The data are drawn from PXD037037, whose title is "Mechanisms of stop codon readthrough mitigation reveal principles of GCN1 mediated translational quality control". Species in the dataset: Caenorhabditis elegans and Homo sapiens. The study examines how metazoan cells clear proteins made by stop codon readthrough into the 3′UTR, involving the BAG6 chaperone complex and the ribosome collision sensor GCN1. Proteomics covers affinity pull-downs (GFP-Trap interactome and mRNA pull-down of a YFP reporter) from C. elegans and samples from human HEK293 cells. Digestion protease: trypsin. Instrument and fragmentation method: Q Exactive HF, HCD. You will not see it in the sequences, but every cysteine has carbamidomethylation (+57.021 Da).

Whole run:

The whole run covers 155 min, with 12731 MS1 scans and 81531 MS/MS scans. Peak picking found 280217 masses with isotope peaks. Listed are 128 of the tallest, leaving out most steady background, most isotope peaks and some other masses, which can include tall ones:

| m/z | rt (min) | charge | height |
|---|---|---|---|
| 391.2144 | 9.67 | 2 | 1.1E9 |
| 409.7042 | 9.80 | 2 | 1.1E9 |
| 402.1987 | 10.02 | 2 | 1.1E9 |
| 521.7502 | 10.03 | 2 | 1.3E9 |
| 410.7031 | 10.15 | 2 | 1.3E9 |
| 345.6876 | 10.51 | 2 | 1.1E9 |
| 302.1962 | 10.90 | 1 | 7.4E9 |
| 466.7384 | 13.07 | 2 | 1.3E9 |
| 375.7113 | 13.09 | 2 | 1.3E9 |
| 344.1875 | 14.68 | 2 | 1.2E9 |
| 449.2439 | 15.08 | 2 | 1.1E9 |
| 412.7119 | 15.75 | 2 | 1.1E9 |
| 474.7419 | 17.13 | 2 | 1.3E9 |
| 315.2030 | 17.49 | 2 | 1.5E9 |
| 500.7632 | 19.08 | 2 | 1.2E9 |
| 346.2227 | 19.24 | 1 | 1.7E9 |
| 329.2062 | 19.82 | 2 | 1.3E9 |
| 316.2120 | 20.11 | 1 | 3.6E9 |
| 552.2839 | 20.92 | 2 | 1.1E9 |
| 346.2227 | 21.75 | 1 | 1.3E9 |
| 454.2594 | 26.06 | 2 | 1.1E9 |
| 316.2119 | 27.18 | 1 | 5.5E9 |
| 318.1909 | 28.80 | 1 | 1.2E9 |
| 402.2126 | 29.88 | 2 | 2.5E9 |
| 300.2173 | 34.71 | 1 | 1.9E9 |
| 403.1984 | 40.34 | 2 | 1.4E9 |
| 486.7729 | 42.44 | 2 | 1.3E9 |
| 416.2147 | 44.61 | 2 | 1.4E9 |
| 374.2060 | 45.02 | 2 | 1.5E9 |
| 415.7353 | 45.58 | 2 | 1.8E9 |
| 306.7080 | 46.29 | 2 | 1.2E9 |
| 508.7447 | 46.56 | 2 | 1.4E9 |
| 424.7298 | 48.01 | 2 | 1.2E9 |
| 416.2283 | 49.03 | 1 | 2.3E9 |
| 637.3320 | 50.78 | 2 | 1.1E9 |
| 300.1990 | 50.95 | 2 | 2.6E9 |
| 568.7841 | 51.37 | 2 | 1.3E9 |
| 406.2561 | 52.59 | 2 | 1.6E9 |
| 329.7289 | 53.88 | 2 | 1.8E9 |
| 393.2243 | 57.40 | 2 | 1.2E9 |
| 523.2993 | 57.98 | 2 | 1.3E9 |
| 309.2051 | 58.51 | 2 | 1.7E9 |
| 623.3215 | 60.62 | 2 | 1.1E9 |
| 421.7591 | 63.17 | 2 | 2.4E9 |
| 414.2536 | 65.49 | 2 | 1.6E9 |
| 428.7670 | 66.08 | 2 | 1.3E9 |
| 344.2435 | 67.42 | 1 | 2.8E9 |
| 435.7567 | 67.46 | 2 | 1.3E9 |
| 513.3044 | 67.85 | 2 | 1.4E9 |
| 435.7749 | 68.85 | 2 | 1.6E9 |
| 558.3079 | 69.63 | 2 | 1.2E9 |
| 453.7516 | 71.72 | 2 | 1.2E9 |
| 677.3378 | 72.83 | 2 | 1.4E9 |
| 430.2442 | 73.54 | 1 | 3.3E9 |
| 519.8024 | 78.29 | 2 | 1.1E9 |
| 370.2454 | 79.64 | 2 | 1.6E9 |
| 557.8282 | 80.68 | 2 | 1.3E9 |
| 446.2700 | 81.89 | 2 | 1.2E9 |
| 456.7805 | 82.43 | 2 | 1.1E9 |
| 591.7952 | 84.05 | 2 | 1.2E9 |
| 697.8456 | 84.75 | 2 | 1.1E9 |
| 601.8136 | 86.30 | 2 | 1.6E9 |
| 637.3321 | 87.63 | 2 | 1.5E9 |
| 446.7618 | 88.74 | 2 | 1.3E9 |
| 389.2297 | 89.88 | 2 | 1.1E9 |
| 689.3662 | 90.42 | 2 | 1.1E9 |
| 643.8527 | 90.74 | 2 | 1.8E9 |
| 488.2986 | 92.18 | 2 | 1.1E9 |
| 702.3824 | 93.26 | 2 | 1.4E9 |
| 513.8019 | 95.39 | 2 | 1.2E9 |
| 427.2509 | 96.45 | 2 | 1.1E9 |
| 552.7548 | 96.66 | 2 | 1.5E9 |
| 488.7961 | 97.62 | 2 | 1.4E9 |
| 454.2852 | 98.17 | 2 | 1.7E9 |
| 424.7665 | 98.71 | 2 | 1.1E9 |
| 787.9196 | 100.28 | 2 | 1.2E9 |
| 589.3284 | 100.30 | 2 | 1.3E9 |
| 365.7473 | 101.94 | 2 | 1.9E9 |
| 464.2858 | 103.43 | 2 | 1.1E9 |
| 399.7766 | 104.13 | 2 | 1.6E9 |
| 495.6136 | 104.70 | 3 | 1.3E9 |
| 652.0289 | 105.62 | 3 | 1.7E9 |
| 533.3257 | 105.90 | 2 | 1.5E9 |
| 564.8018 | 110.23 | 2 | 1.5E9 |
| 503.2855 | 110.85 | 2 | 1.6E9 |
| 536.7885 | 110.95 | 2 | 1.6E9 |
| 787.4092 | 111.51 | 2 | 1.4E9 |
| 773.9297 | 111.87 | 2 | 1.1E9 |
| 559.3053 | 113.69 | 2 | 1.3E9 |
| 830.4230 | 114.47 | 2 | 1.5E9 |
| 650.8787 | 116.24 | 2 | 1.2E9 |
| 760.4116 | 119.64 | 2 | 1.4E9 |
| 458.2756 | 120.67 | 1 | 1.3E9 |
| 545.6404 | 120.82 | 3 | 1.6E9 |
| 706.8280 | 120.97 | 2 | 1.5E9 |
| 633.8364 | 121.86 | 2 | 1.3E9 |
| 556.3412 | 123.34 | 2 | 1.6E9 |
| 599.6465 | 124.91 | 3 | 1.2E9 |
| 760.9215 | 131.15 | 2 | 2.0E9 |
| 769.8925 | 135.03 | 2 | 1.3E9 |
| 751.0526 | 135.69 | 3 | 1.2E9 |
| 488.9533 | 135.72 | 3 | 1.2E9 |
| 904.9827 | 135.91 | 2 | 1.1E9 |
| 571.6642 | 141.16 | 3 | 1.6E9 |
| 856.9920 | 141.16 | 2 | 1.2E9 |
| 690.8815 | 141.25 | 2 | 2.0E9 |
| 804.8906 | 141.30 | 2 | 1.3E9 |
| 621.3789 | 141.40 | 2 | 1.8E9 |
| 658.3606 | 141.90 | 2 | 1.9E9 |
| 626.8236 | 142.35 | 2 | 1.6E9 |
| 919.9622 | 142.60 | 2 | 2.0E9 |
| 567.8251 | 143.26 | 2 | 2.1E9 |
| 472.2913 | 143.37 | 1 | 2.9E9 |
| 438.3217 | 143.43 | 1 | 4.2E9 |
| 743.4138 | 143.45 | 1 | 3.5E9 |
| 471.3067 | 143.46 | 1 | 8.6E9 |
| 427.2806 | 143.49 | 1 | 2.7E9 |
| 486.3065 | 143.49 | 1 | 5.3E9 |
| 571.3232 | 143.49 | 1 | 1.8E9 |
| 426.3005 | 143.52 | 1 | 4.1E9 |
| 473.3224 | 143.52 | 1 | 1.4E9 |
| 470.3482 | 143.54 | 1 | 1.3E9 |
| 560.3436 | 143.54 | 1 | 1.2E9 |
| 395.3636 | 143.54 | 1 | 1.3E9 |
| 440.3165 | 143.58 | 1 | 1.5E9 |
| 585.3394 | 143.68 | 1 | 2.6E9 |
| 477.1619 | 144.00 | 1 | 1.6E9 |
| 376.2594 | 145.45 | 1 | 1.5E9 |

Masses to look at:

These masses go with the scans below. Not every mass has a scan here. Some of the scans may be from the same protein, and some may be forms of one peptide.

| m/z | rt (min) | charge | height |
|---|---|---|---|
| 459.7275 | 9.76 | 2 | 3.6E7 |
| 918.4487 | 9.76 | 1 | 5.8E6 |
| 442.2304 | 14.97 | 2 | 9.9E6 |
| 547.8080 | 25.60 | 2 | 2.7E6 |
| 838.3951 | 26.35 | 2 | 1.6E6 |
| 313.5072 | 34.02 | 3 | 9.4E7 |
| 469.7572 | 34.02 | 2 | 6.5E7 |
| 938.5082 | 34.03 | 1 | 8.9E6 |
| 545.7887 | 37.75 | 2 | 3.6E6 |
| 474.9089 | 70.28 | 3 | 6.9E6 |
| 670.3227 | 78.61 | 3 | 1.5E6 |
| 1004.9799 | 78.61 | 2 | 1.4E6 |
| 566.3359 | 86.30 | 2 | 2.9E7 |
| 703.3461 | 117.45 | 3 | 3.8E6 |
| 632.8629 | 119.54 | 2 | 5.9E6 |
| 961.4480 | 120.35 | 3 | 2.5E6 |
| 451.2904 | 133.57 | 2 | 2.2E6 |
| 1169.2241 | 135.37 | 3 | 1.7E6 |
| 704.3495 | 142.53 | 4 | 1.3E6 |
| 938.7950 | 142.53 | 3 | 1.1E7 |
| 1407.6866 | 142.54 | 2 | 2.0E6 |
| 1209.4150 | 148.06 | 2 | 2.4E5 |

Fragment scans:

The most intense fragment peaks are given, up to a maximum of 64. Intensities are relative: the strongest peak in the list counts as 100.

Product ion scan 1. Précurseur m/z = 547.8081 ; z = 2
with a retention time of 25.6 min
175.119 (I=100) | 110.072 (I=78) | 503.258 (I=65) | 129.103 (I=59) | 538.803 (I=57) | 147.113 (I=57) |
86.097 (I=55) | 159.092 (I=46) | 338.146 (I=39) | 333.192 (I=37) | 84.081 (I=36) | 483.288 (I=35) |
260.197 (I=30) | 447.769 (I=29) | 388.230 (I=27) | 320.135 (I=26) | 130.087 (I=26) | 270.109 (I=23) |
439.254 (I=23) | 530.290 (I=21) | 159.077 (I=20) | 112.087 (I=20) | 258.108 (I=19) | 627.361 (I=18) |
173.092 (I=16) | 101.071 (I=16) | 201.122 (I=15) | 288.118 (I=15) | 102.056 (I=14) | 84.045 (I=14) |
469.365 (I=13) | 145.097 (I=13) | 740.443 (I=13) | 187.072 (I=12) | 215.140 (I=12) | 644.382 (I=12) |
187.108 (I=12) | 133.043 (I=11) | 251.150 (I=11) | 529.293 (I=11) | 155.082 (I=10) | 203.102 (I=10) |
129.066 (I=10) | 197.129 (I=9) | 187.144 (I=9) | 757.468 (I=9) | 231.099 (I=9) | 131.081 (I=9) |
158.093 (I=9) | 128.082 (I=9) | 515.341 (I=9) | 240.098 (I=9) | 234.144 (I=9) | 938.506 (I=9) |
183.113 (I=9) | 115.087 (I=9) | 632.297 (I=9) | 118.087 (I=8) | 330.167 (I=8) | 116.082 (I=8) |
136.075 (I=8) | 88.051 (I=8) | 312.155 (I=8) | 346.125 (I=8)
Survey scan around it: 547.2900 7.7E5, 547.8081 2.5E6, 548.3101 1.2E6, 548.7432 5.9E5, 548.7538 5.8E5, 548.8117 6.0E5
Proposed peptide: EAHLEIARR (prob. 0.99)
Annotation:
| m/z | ion |
|---|---|
| 84.045 | imm(E-18) |
| 86.097 | imm(L/I) |
| 102.056 | a1 |
| 110.072 | imm(H) |
| 112.087 | imm(R-17) |
| 158.093 | y1-17 |
| 173.092 | a2 |
| 175.119 | y1 |
| 320.135 | b3-18 |
| 338.146 | b3 |
| 439.254 | y7-17(2+) |
| 447.769 | y7(2+) |
| 483.288 | y8(2+) |
| 515.341 | y4 |
| 538.803 | precursor-18(2+) |
| 627.361 | y5-17 |
| 644.382 | y5 |
| 740.443 | y6-17 |
| 757.468 | y6 |

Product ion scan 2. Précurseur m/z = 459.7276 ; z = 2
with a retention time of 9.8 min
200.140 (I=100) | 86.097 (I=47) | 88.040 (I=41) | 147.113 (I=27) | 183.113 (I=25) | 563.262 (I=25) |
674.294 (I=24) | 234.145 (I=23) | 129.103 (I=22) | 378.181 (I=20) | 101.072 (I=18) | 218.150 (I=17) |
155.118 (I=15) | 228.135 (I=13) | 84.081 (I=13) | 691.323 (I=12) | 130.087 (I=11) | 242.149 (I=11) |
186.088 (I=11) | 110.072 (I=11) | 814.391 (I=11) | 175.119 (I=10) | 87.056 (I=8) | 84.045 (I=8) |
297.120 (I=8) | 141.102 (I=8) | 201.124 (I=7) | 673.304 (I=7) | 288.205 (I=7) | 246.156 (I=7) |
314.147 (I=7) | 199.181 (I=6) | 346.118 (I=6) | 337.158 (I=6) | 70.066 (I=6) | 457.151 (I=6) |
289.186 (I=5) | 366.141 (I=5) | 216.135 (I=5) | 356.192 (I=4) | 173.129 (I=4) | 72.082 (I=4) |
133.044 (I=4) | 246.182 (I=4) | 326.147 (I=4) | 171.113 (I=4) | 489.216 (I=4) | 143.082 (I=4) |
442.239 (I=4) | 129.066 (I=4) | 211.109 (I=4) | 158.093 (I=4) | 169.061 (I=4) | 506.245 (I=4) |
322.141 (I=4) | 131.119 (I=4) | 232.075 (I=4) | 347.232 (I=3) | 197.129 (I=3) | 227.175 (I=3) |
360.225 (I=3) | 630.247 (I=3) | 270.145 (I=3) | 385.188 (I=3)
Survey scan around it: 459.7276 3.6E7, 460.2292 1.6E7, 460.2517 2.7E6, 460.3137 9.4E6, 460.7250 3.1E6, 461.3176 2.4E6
Proposed peptide: NLQGQCAK (prob. 0.99)
Annotation:
| m/z | ion |
|---|---|
| 84.045 | imm(Q-17) |
| 84.081 | imm(K-17) |
| 86.097 | imm(L/I) |
| 87.056 | a1 |
| 101.072 | imm(Q) |
| 129.103 | y1-18 |
| 130.087 | y1-17 |
| 133.044 | imm(C(cam)) |
| 147.113 | y1 |
| 158.093 | internal QG-28 |
| 186.088 | internal QG |
| 200.140 | a2 |
| 201.124 | y2-17 |
| 211.109 | b2-17 |
| 218.150 | y2 |
| 228.135 | b2 |
| 232.075 | internal CA |
| 242.149 | internal LQ |
| 314.147 | internal QGQ |
| 346.118 | internal GQC |
| 356.192 | b3 |
| 378.181 | y3 |
| 489.216 | y4-17 |
| 506.245 | y4 |
| 563.262 | y5 |
| 674.294 | y6-17 |
| 691.323 | y6 |

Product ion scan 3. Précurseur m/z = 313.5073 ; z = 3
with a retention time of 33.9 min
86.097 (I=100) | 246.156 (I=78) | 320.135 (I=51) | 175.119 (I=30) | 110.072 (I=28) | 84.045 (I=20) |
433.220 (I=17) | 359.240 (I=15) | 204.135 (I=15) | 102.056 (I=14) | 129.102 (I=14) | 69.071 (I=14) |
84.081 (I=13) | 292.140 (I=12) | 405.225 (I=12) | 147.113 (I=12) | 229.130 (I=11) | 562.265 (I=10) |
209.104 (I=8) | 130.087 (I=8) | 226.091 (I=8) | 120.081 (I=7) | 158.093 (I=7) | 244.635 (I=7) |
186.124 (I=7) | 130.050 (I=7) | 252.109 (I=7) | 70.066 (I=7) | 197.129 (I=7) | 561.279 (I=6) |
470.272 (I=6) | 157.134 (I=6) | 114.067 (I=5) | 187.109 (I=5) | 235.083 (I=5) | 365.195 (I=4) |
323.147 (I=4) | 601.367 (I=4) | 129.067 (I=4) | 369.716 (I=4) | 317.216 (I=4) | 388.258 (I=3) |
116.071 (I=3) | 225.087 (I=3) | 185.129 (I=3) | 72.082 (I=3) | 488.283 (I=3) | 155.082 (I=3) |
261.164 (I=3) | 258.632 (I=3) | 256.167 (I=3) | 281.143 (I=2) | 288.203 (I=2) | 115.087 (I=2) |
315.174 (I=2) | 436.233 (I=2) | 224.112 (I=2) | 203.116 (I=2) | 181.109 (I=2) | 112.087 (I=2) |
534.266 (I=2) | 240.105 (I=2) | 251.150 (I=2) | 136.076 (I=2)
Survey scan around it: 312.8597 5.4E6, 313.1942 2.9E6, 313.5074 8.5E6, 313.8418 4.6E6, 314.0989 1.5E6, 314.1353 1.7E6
Relative to scan 1, this peptide measures about 156.10 Da lighter. Recurring here: scan 1's y1. Shifted by that mass, divided by the ion's charge: that scan's y4 to 359.240 (y3 here), y5 to 488.283 (y4 here), y6 to 601.367 (y5 here), y7(2+) to 369.716 (y6(2+) here).
Proposed peptide: EAHLEIAR (prob. 0.99)
Annotation:
| m/z | ion |
|---|---|
| 84.045 | imm(E-18) |
| 86.097 | imm(L/I) |
| 102.056 | a1 |
| 110.072 | imm(H) |
| 112.087 | imm(R-17) |
| 157.134 | internal IA-28 |
| 158.093 | y1-17 |
| 175.119 | y1 |
| 181.109 | internal AH-28 |
| 185.129 | internal IA |
| 209.104 | internal AH |
| 229.130 | y2-17 |
| 246.156 | y2 |
| 251.150 | internal HL |
| 320.135 | b3-18 |
| 359.240 | y3 |
| 369.716 | y6(2+) |
| 433.220 | b4-18 |
| 470.272 | y4-18 |
| 488.283 | y4 |
| 562.265 | b5-18 |
| 601.367 | y5 |
Likely also present: INHAIAIGK (3+, m/z 312.86): y1 147.113, y2 204.135, y3 317.216, b3 365.195, y4 388.258, b4 436.233

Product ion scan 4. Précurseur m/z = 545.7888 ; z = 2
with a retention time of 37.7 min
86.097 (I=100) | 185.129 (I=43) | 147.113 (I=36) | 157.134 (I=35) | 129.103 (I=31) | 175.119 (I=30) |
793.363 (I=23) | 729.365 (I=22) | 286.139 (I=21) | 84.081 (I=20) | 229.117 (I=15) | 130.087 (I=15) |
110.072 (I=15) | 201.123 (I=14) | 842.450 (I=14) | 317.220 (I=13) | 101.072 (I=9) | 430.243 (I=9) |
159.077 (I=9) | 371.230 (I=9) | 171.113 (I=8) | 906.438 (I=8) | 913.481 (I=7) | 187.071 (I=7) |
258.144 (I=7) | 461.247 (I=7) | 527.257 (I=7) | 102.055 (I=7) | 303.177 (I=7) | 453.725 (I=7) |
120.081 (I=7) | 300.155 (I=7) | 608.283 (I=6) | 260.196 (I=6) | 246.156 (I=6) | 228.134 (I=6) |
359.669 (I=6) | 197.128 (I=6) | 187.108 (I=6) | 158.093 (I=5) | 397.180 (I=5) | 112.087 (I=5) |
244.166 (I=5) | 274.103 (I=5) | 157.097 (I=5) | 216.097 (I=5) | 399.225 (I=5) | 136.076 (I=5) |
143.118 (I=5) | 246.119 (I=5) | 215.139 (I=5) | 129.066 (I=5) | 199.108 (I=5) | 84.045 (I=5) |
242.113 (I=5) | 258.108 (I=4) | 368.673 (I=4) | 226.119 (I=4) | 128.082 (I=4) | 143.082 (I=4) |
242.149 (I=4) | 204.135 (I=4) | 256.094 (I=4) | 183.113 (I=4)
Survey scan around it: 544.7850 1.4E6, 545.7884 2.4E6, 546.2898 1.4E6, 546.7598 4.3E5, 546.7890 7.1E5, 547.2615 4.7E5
Proposed peptide: IALGQM(ox)NTAR (prob. 0.99)
Annotation:
| m/z | ion |
|---|---|
| 84.045 | imm(Q-17) |
| 86.097 | imm(L/I) |
| 101.072 | imm(Q) |
| 112.087 | imm(R-17) |
| 157.134 | a2 |
| 158.093 | y1-17 |
| 175.119 | y1 |
| 185.129 | b2 |
| 242.149 | internal ALG |
| 246.156 | y2 |
| 359.669 | y6-18(2+) |
| 368.673 | y6(2+) |
| 397.180 | y7(2+) |
| 453.725 | y8(2+) |
| 461.247 | y4 |
| 608.283 | y5 |
| 729.365 | y7-64 |
| 793.363 | y7 |
| 842.450 | y8-64 |
| 906.438 | y8 |
| 913.481 | y9-64 |

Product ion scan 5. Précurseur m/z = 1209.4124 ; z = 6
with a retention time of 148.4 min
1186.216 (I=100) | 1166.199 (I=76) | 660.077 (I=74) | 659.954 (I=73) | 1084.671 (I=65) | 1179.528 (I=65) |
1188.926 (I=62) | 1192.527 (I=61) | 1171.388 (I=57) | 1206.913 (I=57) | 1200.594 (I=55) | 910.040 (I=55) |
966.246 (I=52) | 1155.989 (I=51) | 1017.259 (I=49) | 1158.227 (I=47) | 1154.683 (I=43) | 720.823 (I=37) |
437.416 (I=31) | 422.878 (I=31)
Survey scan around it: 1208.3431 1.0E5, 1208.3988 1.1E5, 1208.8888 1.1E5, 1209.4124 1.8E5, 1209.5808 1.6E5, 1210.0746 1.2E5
Proposed peptide: unassigned

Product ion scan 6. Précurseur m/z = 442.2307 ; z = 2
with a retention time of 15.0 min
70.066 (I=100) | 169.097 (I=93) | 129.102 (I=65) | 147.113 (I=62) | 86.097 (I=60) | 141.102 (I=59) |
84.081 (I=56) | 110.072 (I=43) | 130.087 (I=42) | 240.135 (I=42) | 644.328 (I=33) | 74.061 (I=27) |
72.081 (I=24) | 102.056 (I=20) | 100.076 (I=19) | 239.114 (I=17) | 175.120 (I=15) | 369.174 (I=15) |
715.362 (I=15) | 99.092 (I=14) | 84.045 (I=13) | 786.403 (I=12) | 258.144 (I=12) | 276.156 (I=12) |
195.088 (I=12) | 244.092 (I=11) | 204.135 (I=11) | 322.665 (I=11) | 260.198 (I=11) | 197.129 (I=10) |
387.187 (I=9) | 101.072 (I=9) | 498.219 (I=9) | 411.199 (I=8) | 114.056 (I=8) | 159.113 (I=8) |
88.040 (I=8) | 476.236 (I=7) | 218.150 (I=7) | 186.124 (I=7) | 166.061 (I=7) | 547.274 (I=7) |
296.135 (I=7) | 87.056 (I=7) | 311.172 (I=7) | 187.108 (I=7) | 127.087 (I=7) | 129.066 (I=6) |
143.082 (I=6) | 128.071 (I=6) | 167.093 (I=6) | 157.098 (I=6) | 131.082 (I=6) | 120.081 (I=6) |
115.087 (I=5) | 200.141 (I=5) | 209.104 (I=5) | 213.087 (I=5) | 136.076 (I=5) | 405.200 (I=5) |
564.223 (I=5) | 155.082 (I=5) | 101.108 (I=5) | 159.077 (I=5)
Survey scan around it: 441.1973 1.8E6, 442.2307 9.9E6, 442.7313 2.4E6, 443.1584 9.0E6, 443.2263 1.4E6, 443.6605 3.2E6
Proposed peptide: PAAPAAEEK (prob. 0.99)
Annotation:
| m/z | ion |
|---|---|
| 70.066 | imm(P) |
| 84.045 | imm(E-18) |
| 84.081 | imm(K-17) |
| 101.108 | imm(K) |
| 102.056 | imm(E) |
| 115.087 | internal AA-28 |
| 129.102 | y1-18 |
| 130.087 | y1-17 |
| 141.102 | a2 |
| 143.082 | internal AA |
| 147.113 | y1 |
| 169.097 | b2 |
| 240.135 | b3 |
| 258.144 | y2-18 |
| 276.156 | y2 |
| 311.172 | internal AAPA |
| 322.665 | y6(2+) |
| 369.174 | internal PAAE |
| 387.187 | y3-18 |
| 405.200 | y3 |
| 476.236 | y4 |
| 498.219 | internal PAAEE |
| 547.274 | y5 |
| 644.328 | y6 |
| 715.362 | y7 |
| 786.403 | y8 |

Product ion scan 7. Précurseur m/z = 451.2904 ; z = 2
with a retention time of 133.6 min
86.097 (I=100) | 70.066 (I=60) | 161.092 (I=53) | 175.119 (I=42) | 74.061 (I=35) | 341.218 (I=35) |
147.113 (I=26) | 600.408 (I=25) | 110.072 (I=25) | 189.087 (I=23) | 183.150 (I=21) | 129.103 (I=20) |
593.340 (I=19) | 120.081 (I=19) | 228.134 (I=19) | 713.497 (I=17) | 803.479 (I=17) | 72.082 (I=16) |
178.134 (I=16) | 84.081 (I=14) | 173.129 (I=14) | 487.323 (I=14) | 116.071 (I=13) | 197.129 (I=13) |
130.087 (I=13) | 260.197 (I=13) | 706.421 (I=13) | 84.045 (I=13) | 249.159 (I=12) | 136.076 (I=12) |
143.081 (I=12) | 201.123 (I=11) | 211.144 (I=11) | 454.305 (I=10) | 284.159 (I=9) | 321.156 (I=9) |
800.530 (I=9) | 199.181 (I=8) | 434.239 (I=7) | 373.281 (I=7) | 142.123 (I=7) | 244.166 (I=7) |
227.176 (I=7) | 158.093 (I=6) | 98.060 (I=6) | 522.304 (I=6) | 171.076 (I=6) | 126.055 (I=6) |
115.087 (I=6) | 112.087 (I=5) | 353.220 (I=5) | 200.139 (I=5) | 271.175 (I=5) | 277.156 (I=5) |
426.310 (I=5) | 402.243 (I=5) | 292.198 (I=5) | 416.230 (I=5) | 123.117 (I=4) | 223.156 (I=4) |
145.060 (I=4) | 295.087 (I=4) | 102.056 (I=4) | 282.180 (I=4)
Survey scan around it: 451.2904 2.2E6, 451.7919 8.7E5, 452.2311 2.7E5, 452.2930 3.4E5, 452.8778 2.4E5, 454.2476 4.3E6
Proposed peptide: TSLLNLLK (prob. 0.55); else TSLNILIK (prob. 0.45)
The evidence is split between these peptides.
Annotation under the best match:
| m/z | ion |
|---|---|
| 74.061 | a1 |
| 84.081 | imm(K-17) |
| 86.097 | imm(L/I) |
| 129.103 | y1-18 |
| 130.087 | y1-17 |
| 147.113 | y1 |
| 161.092 | a2 |
| 171.076 | b2-18 |
| 189.087 | b2 |
| 244.166 | y4(2+) |
| 260.197 | y2 |
| 284.159 | b3-18 |
| 292.198 | y5-17(2+) |
| 341.218 | internal LLN |
| 373.281 | y3 |
| 454.305 | internal LLNL |
| 487.323 | y4 |
| 600.408 | y5 |
| 713.497 | y6 |
| 800.530 | y7 |

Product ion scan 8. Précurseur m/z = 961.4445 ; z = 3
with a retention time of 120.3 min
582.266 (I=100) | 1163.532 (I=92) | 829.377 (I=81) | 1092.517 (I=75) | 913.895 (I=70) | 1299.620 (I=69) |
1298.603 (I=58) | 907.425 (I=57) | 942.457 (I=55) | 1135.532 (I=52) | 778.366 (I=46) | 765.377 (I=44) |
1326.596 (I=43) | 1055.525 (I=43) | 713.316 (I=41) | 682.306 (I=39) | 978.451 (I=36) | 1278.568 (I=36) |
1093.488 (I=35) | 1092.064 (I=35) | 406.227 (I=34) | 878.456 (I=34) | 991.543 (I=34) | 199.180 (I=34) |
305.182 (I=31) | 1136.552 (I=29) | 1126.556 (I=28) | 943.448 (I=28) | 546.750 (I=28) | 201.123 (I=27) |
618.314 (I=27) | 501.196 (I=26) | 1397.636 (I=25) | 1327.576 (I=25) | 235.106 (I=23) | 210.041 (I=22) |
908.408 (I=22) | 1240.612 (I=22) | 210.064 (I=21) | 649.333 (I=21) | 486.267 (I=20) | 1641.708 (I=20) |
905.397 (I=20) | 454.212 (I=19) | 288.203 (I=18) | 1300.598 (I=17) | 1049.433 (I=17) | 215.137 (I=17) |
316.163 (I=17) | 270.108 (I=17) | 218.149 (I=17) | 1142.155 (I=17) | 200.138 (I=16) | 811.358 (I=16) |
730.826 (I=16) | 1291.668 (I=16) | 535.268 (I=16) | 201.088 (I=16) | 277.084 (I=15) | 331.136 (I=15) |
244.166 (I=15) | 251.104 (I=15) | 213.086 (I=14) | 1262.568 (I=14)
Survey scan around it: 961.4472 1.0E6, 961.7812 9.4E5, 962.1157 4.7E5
Proposed peptide: RTVEYEEANAYAEDNALLFM(ox)ETSAK via the M+1 peak (prob. 0.98)
Annotation:
| m/z | ion |
|---|---|
| 200.138 | y2-18 |
| 201.088 | internal EA |
| 201.123 | y2-17 |
| 218.149 | y2 |
| 235.106 | internal AY |
| 277.084 | internal M(ox)E |
| 305.182 | y3 |
| 316.163 | b5-18(2+) |
| 406.227 | y4 |
| 454.212 | b7(2+) |
| 486.267 | b4 |
| 535.268 | y5 |
| 546.750 | b9(2+) |
| 582.266 | b10(2+) |
| 649.333 | b5 |
| 682.306 | y6 |
| 765.377 | y7-64 |
| 778.366 | b6 |
| 811.358 | y7-18 |
| 829.377 | y7 |
| 878.456 | y8-64 |
| 905.397 | b16-17(2+) |
| 907.425 | b7 |
| 913.895 | b16(2+) |
| 942.457 | y8 |
| 943.448 | y17-18(2+) |
| 978.451 | b8 |
| 991.543 | y9-64 |
| 1055.525 | y9 |
| 1135.532 | a10 |
| 1163.532 | b10 |
| 1240.612 | y11 |
| 1298.603 | a11 |
| 1326.596 | b11 |
| 1397.636 | b12 |
| 1641.708 | b14 |

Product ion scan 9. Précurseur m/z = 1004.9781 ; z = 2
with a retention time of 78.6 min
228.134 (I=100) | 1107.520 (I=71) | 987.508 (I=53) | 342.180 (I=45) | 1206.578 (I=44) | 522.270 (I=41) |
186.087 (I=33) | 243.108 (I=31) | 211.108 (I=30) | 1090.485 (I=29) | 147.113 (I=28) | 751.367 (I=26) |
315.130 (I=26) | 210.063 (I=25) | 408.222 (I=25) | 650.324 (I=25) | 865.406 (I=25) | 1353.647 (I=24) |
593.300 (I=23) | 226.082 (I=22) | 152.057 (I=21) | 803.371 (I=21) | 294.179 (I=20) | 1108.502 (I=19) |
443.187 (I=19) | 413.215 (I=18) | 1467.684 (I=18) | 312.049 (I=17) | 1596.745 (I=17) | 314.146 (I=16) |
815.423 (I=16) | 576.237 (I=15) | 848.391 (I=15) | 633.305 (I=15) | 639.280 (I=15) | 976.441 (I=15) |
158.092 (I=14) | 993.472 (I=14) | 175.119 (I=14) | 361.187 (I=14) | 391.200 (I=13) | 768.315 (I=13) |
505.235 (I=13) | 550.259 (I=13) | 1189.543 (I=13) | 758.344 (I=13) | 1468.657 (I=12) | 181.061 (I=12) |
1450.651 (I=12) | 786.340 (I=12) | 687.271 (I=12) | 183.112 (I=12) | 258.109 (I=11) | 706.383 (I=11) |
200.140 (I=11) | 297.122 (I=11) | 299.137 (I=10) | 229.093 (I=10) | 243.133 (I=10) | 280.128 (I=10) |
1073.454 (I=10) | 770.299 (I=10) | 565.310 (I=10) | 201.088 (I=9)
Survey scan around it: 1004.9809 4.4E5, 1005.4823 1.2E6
Proposed peptide: VQNAENFVNQNTQNNFK (prob. 0.99)
Annotation:
| m/z | ion |
|---|---|
| 147.113 | y1 |
| 158.092 | internal NA-28 |
| 186.087 | internal NA |
| 200.140 | a2 |
| 201.088 | internal AE |
| 211.108 | b2-17 |
| 228.134 | b2 |
| 229.093 | internal NN |
| 243.108 | internal QN |
| 294.179 | y2 |
| 314.146 | internal QNA |
| 315.130 | internal NAE |
| 342.180 | b3 |
| 361.187 | internal NFV |
| 391.200 | y3-17 |
| 408.222 | y3 |
| 413.215 | b4 |
| 443.187 | internal QNAE |
| 505.235 | y4-17 |
| 522.270 | y4 |
| 633.305 | y5-17 |
| 639.280 | b6-17 |
| 650.324 | y5 |
| 751.367 | y6 |
| 786.340 | b7-17 |
| 803.371 | b7 |
| 848.391 | y7-17 |
| 865.406 | y7 |
| 976.441 | y8-17 |
| 993.472 | y8 |
| 1090.485 | y9-17 |
| 1107.520 | y9 |
| 1189.543 | y10-17 |
| 1206.578 | y10 |
| 1353.647 | y11 |
| 1450.651 | y12-17 |
| 1467.684 | y12 |
| 1596.745 | y13 |

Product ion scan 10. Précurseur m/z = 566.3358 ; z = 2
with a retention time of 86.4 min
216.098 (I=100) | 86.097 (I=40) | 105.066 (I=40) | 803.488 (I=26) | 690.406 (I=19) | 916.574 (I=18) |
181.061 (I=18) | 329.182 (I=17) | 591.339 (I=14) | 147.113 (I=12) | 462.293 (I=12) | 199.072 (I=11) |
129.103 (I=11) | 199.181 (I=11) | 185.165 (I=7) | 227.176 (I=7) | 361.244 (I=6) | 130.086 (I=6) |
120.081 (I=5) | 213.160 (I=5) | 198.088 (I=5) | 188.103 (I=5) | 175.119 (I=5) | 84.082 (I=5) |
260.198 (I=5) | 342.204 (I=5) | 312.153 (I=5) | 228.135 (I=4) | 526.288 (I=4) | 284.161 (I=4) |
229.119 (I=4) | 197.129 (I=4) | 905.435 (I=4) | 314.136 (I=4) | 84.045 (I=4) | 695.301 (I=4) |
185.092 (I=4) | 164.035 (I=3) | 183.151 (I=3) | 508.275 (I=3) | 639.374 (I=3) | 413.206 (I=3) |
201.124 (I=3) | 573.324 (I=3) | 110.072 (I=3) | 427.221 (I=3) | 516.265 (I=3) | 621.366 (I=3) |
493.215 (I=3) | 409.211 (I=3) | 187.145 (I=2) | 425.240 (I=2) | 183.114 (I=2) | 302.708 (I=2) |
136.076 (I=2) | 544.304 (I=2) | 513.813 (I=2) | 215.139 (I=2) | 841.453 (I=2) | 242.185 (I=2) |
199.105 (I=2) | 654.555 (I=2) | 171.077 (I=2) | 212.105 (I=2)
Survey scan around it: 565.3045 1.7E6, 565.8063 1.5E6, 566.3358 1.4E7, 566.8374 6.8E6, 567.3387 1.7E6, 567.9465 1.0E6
Proposed peptide: SQILVETTLK (prob. 0.99)
Annotation:
| m/z | ion |
|---|---|
| 84.045 | imm(E-18) |
| 84.082 | imm(K-17) |
| 86.097 | imm(L/I) |
| 129.103 | y1-18 |
| 130.086 | y1-17 |
| 147.113 | y1 |
| 185.165 | internal LV-28 |
| 187.145 | internal TL-28 |
| 188.103 | a2 |
| 197.129 | internal TL-18 |
| 198.088 | b2-18 |
| 199.072 | b2-17 |
| 199.181 | internal IL-28 |
| 201.124 | internal VE-28 |
| 213.160 | internal LV |
| 215.139 | internal TL |
| 216.098 | b2 |
| 227.176 | internal IL |
| 229.119 | internal VE |
| 242.185 | y2-18 |
| 260.198 | y2 |
| 312.153 | b3-17 |
| 329.182 | b3 |
| 342.204 | internal LVE |
| 361.244 | y3 |
| 425.240 | b4-17 |
| 462.293 | y4 |
| 513.813 | y9-18(2+) |
| 573.324 | y5-18 |
| 591.339 | y5 |
| 690.406 | y6 |
| 803.488 | y7 |
| 916.574 | y8 |

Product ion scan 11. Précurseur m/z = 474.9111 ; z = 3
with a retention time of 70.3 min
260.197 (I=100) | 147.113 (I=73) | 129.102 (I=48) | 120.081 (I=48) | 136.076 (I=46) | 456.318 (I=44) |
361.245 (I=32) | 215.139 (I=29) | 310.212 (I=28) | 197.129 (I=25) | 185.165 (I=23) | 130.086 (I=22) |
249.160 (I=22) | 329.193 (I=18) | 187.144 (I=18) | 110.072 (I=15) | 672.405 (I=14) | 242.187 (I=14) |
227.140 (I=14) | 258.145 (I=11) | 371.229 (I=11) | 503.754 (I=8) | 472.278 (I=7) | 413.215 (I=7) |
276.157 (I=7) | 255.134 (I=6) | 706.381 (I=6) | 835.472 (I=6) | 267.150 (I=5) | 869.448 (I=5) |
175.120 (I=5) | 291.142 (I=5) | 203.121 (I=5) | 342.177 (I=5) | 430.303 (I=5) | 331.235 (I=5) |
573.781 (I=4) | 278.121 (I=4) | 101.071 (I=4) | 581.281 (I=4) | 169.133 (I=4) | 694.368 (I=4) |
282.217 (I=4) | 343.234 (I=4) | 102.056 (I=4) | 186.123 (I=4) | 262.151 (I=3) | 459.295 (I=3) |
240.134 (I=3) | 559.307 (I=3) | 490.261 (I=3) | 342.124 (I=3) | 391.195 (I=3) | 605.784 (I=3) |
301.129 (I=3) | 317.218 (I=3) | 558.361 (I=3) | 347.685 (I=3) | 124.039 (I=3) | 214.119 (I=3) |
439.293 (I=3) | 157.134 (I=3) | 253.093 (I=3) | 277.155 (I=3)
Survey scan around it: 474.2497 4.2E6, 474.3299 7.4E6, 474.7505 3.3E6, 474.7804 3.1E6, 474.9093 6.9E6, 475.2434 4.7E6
Proposed peptide: VIGM(ox)HYFSPVEK (prob. 0.99)
Annotation:
| m/z | ion |
|---|---|
| 102.056 | imm(E) |
| 110.072 | imm(H) |
| 120.081 | imm(F) |
| 129.102 | y1-18 |
| 130.086 | y1-17 |
| 136.076 | imm(Y) |
| 147.113 | y1 |
| 185.165 | a2 |
| 242.187 | a3 |
| 258.145 | y2-18 |
| 276.157 | y2 |
| 342.124 | internal GM(ox)H |
| 472.278 | y4 |
| 503.754 | y8(2+) |
| 559.307 | y5 |
| 573.781 | y10-64(2+) |
| 605.784 | y10(2+) |
| 706.381 | y6 |
| 869.448 | y7 |
Likely also present: LYNVQALK (2+, m/z 474.78): y2 260.197, b2 277.155, y3 331.235, y4 459.295, y5 558.361, y6 672.405, y7 835.472

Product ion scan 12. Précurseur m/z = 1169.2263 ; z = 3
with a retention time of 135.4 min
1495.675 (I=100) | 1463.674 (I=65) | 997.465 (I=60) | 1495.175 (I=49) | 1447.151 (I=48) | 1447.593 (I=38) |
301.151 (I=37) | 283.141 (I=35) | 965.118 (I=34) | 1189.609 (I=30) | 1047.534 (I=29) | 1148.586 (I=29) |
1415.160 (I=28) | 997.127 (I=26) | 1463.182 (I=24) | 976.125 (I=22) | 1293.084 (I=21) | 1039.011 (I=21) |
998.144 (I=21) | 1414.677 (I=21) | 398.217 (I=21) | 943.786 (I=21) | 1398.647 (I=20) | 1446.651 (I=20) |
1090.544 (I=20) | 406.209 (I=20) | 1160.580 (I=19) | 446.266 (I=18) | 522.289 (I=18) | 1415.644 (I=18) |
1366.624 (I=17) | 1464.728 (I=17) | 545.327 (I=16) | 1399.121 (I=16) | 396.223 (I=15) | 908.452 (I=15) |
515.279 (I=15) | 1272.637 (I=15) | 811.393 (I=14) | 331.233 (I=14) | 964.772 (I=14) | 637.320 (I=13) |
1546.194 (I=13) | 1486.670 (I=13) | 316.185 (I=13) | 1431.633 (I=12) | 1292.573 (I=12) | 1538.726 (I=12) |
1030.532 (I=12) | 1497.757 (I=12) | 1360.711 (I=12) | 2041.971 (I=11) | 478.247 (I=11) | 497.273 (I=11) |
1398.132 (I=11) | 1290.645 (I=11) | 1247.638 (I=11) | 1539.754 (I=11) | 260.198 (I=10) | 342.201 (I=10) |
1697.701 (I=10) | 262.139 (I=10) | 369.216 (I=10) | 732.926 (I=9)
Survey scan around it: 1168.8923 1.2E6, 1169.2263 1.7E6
Proposed peptide: AQTLTPPPNPQQQLYDEEDLLRESM(ox)DTTEK via the M+2 peak (prob. 0.60)
Annotation:
| m/z | ion |
|---|---|
| 283.141 | b3-18 |
| 301.151 | b3 |
| 396.223 | b4-18 |
| 478.247 | y4 |
| 497.273 | b5-18 |
| 515.279 | b5 |
| 1292.573 | y21(2+) |
| 1293.084 | y21(2+) isotope |
| 1398.132 | y23(2+) |
| 1446.651 | y24(2+) |
| 1447.151 | y24(2+) isotope |
| 1463.182 | y25-64(2+) |
| 1463.674 | y25-64(2+) isotope |
| 1486.670 | y25-17(2+) |
| 1495.175 | y25(2+) |
| 1495.675 | y25(2+) isotope |
| 1497.757 | b14-17 |

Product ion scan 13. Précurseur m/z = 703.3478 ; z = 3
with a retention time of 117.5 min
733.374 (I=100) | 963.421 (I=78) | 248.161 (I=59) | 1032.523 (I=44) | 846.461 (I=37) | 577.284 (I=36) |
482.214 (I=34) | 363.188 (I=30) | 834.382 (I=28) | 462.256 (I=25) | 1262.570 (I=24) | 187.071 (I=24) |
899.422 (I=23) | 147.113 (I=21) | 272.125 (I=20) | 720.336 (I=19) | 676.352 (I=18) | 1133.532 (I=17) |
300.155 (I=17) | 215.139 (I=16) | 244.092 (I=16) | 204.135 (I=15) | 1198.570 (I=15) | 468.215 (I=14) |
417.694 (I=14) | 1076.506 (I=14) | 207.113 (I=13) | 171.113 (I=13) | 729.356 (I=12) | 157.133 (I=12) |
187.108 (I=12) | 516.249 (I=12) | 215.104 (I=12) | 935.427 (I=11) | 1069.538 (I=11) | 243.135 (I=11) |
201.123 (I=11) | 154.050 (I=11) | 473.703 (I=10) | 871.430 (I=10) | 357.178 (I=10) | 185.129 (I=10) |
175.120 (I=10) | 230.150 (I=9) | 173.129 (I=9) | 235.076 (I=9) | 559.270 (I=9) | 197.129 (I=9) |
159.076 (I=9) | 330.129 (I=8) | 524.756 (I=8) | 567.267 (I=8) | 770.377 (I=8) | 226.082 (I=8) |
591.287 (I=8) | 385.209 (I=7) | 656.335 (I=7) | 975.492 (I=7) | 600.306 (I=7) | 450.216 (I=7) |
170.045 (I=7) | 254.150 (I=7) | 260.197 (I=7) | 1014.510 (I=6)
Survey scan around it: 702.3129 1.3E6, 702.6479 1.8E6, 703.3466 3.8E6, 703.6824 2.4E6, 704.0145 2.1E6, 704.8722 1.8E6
Proposed peptide: SM(ox)SRLENELGELGVDVDTK (prob. 0.99)
Annotation:
| m/z | ion |
|---|---|
| 147.113 | y1 |
| 159.076 | internal GE-28 |
| 171.113 | internal LG |
| 187.071 | internal GE |
| 187.108 | internal VD-28 |
| 215.104 | internal VD |
| 215.139 | internal LE-28 |
| 226.082 | internal EN-18 |
| 230.150 | y2-18 |
| 235.076 | b2 |
| 243.135 | internal LE |
| 244.092 | internal EN |
| 248.161 | y2 |
| 272.125 | internal GVD |
| 300.155 | internal ELG |
| 330.129 | internal DVD |
| 357.178 | internal LEN |
| 363.188 | y3 |
| 385.209 | internal LGVD |
| 417.694 | b7(2+) |
| 462.256 | y4 |
| 473.703 | b8-17(2+) |
| 482.214 | b8(2+) |
| 559.270 | y5-18 |
| 567.267 | b10(2+) |
| 577.284 | y5 |
| 591.287 | b5 |
| 656.335 | b6-64 |
| 676.352 | y6 |
| 720.336 | b6 |
| 733.374 | y7 |
| 770.377 | b7-64 |
| 834.382 | b7 |
| 846.461 | y8 |
| 899.422 | b8-64 |
| 935.427 | a8 |
| 963.421 | b8 |
| 975.492 | y9 |
| 1014.510 | y10-18 |
| 1032.523 | y10 |
| 1076.506 | b9 |
| 1133.532 | b10 |
| 1198.570 | b11-64 |
| 1262.570 | b11 |

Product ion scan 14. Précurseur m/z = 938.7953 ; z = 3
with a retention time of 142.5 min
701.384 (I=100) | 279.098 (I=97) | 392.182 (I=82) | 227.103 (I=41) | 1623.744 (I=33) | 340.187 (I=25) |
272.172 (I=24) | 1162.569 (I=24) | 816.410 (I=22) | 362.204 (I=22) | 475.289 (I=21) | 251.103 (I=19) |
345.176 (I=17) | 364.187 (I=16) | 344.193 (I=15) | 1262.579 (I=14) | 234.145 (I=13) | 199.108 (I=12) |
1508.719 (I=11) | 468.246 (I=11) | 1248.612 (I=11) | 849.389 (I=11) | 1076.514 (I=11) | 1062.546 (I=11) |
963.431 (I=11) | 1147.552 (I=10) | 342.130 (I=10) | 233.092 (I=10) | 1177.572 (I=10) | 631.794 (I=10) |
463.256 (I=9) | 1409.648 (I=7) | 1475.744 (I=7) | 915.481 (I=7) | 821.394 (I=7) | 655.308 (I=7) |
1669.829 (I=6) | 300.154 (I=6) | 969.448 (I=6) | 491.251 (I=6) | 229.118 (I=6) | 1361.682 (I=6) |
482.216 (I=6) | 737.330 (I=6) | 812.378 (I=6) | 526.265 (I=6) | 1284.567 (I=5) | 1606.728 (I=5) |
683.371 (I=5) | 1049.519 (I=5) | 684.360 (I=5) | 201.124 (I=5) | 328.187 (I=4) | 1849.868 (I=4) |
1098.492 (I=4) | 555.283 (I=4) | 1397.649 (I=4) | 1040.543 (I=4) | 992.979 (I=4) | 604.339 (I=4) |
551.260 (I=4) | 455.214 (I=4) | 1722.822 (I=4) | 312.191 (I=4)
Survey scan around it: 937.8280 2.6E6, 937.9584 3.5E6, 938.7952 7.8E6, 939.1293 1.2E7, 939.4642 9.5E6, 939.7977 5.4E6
Proposed peptide: YDIVPEIWEGHNLADFVDPEIQSK (prob. 0.99)
Annotation:
| m/z | ion |
|---|---|
| 199.108 | internal PE-28 |
| 201.124 | internal DI-28 |
| 227.103 | internal PE |
| 229.118 | internal DI |
| 234.145 | y2 |
| 251.103 | a2 |
| 279.098 | b2 |
| 300.154 | internal LAD |
| 328.187 | internal DIV |
| 340.187 | internal PEI |
| 342.130 | internal DPE |
| 344.193 | y3-18 |
| 345.176 | y3-17 |
| 362.204 | y3 |
| 364.187 | a3 |
| 392.182 | b3 |
| 455.214 | internal DPEI |
| 463.256 | a4 |
| 468.246 | internal PEIQ |
| 475.289 | y4 |
| 491.251 | b4 |
| 526.265 | internal PEIW |
| 655.308 | internal PEIWE |
| 683.371 | y6-18 |
| 684.360 | y6-17 |
| 701.384 | y6 |
| 816.410 | y7 |
| 915.481 | y8 |
| 992.979 | y17(2+) |
| 1049.519 | y18(2+) |
| 1062.546 | y9 |
| 1162.569 | y20(2+) |
| 1177.572 | y10 |
| 1248.612 | y11 |
| 1475.744 | y13 |
| 1669.829 | y15 |

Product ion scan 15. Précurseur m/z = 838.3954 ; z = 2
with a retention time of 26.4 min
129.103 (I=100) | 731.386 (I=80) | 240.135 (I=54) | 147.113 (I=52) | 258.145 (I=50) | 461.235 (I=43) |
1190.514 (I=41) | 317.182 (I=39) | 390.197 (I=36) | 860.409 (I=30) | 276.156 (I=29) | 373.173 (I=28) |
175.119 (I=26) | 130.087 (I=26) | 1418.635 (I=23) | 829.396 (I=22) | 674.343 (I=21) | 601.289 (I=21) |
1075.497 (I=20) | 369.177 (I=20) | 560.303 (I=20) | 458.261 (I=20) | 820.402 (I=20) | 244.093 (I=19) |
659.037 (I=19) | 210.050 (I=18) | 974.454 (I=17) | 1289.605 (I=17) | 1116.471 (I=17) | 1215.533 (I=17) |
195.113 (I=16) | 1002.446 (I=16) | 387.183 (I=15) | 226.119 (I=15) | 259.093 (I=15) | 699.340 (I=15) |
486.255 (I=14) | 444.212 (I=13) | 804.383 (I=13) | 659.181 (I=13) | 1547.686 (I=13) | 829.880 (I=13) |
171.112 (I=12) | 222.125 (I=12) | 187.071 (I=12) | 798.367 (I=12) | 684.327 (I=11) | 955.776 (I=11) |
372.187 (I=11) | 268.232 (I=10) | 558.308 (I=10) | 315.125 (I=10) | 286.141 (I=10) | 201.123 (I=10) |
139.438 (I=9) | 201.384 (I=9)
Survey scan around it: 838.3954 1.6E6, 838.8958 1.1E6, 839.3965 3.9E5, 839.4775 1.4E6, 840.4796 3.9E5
Proposed peptide: KEEVDTNGENVANEK (prob. 0.99)
Annotation:
| m/z | ion |
|---|---|
| 129.103 | y1-18 |
| 130.087 | y1-17 |
| 147.113 | y1 |
| 171.112 | internal VA |
| 187.071 | internal GE |
| 240.135 | b2-18 |
| 244.093 | internal EN |
| 258.145 | b2 |
| 259.093 | internal EE |
| 276.156 | y2 |
| 369.177 | b3-18 |
| 372.187 | y3-18 |
| 373.173 | y3-17 |
| 387.183 | b3 |
| 390.197 | y3 |
| 444.212 | y4-17 |
| 458.261 | a4 |
| 461.235 | y4 |
| 486.255 | b4 |
| 560.303 | y5 |
| 601.289 | b5 |
| 674.343 | y6 |
| 684.327 | b6-18 |
| 798.367 | b7-18 |
| 829.396 | precursor-18(2+) |
| 829.880 | precursor-17(2+) |
| 860.409 | y8 |
| 974.454 | y9 |
| 1002.446 | b9 |
| 1075.497 | y10 |
| 1116.471 | b10 |
| 1190.514 | y11 |
| 1215.533 | b11 |
| 1289.605 | y12 |
| 1418.635 | y13 |
| 1547.686 | y14 |

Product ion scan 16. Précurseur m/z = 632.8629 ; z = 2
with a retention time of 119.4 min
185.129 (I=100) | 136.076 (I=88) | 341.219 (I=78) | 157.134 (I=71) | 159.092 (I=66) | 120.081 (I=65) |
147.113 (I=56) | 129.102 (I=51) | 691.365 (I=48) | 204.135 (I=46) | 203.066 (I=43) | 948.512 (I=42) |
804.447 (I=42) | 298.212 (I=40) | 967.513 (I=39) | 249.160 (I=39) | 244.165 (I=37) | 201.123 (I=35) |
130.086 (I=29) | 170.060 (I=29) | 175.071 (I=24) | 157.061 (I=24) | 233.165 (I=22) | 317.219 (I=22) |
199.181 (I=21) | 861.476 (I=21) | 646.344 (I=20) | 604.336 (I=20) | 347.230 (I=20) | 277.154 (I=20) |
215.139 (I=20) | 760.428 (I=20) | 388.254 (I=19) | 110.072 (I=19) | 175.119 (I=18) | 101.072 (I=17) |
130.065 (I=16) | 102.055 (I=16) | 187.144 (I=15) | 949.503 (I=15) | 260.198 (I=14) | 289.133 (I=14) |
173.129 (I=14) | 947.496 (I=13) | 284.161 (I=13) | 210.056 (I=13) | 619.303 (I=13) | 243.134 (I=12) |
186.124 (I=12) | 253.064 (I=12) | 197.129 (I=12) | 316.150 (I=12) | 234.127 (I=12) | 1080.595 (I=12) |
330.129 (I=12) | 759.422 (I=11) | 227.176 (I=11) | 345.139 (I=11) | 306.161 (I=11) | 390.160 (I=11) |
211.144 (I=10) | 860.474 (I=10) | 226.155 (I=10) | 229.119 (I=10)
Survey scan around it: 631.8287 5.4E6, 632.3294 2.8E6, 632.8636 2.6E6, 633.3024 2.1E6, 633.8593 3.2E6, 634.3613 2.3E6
Proposed peptide: ALLYLSGAESLK (prob. 0.99)
Annotation:
| m/z | ion |
|---|---|
| 102.055 | imm(E) |
| 129.102 | y1-18 |
| 130.086 | y1-17 |
| 136.076 | imm(Y) |
| 147.113 | y1 |
| 157.134 | a2 |
| 185.129 | b2 |
| 260.198 | y2 |
| 298.212 | b3 |
| 345.139 | internal SGAE |
| 347.230 | y3 |
| 604.336 | y6 |
| 691.365 | y7 |
| 804.447 | y8 |
| 949.503 | y9-18 |
| 967.513 | y9 |
| 1080.595 | y10 |
Likely also present: SDISTLEEALGK (2+, m/z 631.83): b2 203.066, y2 204.135, b3 316.150, y3 317.219, y4 388.254, y6 646.344, y7 759.422, y8 860.474

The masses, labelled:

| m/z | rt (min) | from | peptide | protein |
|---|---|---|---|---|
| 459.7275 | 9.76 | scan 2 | NLQGQCAK | nog-1 |
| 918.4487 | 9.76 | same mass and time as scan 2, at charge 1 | NLQGQCAK | nog-1 |
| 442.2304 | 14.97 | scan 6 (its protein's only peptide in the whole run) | PAAPAAEEK | AH6.3 (rests on one peptide) |
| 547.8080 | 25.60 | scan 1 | EAHLEIARR | ndub-11 |
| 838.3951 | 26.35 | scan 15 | KEEVDTNGENVANEK | adr-1 |
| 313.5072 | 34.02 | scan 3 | EAHLEIAR | ndub-11 |
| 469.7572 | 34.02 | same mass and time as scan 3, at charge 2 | EAHLEIAR | ndub-11 |
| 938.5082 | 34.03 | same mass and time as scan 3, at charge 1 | EAHLEIAR | ndub-11 |
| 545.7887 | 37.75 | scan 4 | IALGQM(ox)NTAR | nog-1 |
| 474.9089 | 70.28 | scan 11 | VIGM(ox)HYFSPVEK | ech-1.2 |
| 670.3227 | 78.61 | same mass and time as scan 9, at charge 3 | VQNAENFVNQNTQNNFK | RNA-directed DNA polymerase (Q17329) |
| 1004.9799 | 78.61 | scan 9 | VQNAENFVNQNTQNNFK | RNA-directed DNA polymerase (Q17329) |
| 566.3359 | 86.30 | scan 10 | SQILVETTLK | RNA-directed DNA polymerase (Q17329) |
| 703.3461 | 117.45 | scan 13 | SM(ox)SRLENELGELGVDVDTK | nog-1 |
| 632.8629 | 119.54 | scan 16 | ALLYLSGAESLK | dpyd-1 |
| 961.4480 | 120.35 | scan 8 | RTVEYEEANAYAEDNALLFM(ox)ETSAK via the M+1 peak | rab-5 |
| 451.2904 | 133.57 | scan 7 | TSLLNLLK (uncertain) | Domain of unknown function WSN domain-containing protein (H2L2I7), if the peptide is right |
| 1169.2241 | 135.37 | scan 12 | AQTLTPPPNPQQQLYDEEDLLRESM(ox)DTTEK via the M+2 peak (uncertain) | RNA-directed DNA polymerase (Q17329), if the peptide is right |
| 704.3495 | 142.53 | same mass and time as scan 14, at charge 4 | YDIVPEIWEGHNLADFVDPEIQSK | nog-1 |
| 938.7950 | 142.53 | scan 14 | YDIVPEIWEGHNLADFVDPEIQSK | nog-1 |
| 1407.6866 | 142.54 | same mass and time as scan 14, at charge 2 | YDIVPEIWEGHNLADFVDPEIQSK | nog-1 |
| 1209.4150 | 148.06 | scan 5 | not assigned | - |

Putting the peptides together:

- Scans 1 and 3: 2 peptides of NADH dehydrogenase [ubiquinone] 1 beta subcomplex subunit 11, mitochondrial (ndub-11, O44509). These scans cover residues 138-146 of its 181 residues.
- Scans 2, 4, 13 and 14: 4 peptides of Nucleolar GTP-binding protein 1 (nog-1, O44411). These scans cover residues 95-104, 475-498, 570-588 and 592-599 of its 681 residues.
- Scans 9 and 10: 2 peptides of RNA-directed DNA polymerase (Q17329). These scans cover residues 225-234 and 564-580 of its 2272 residues. Scan 12 may belong here too.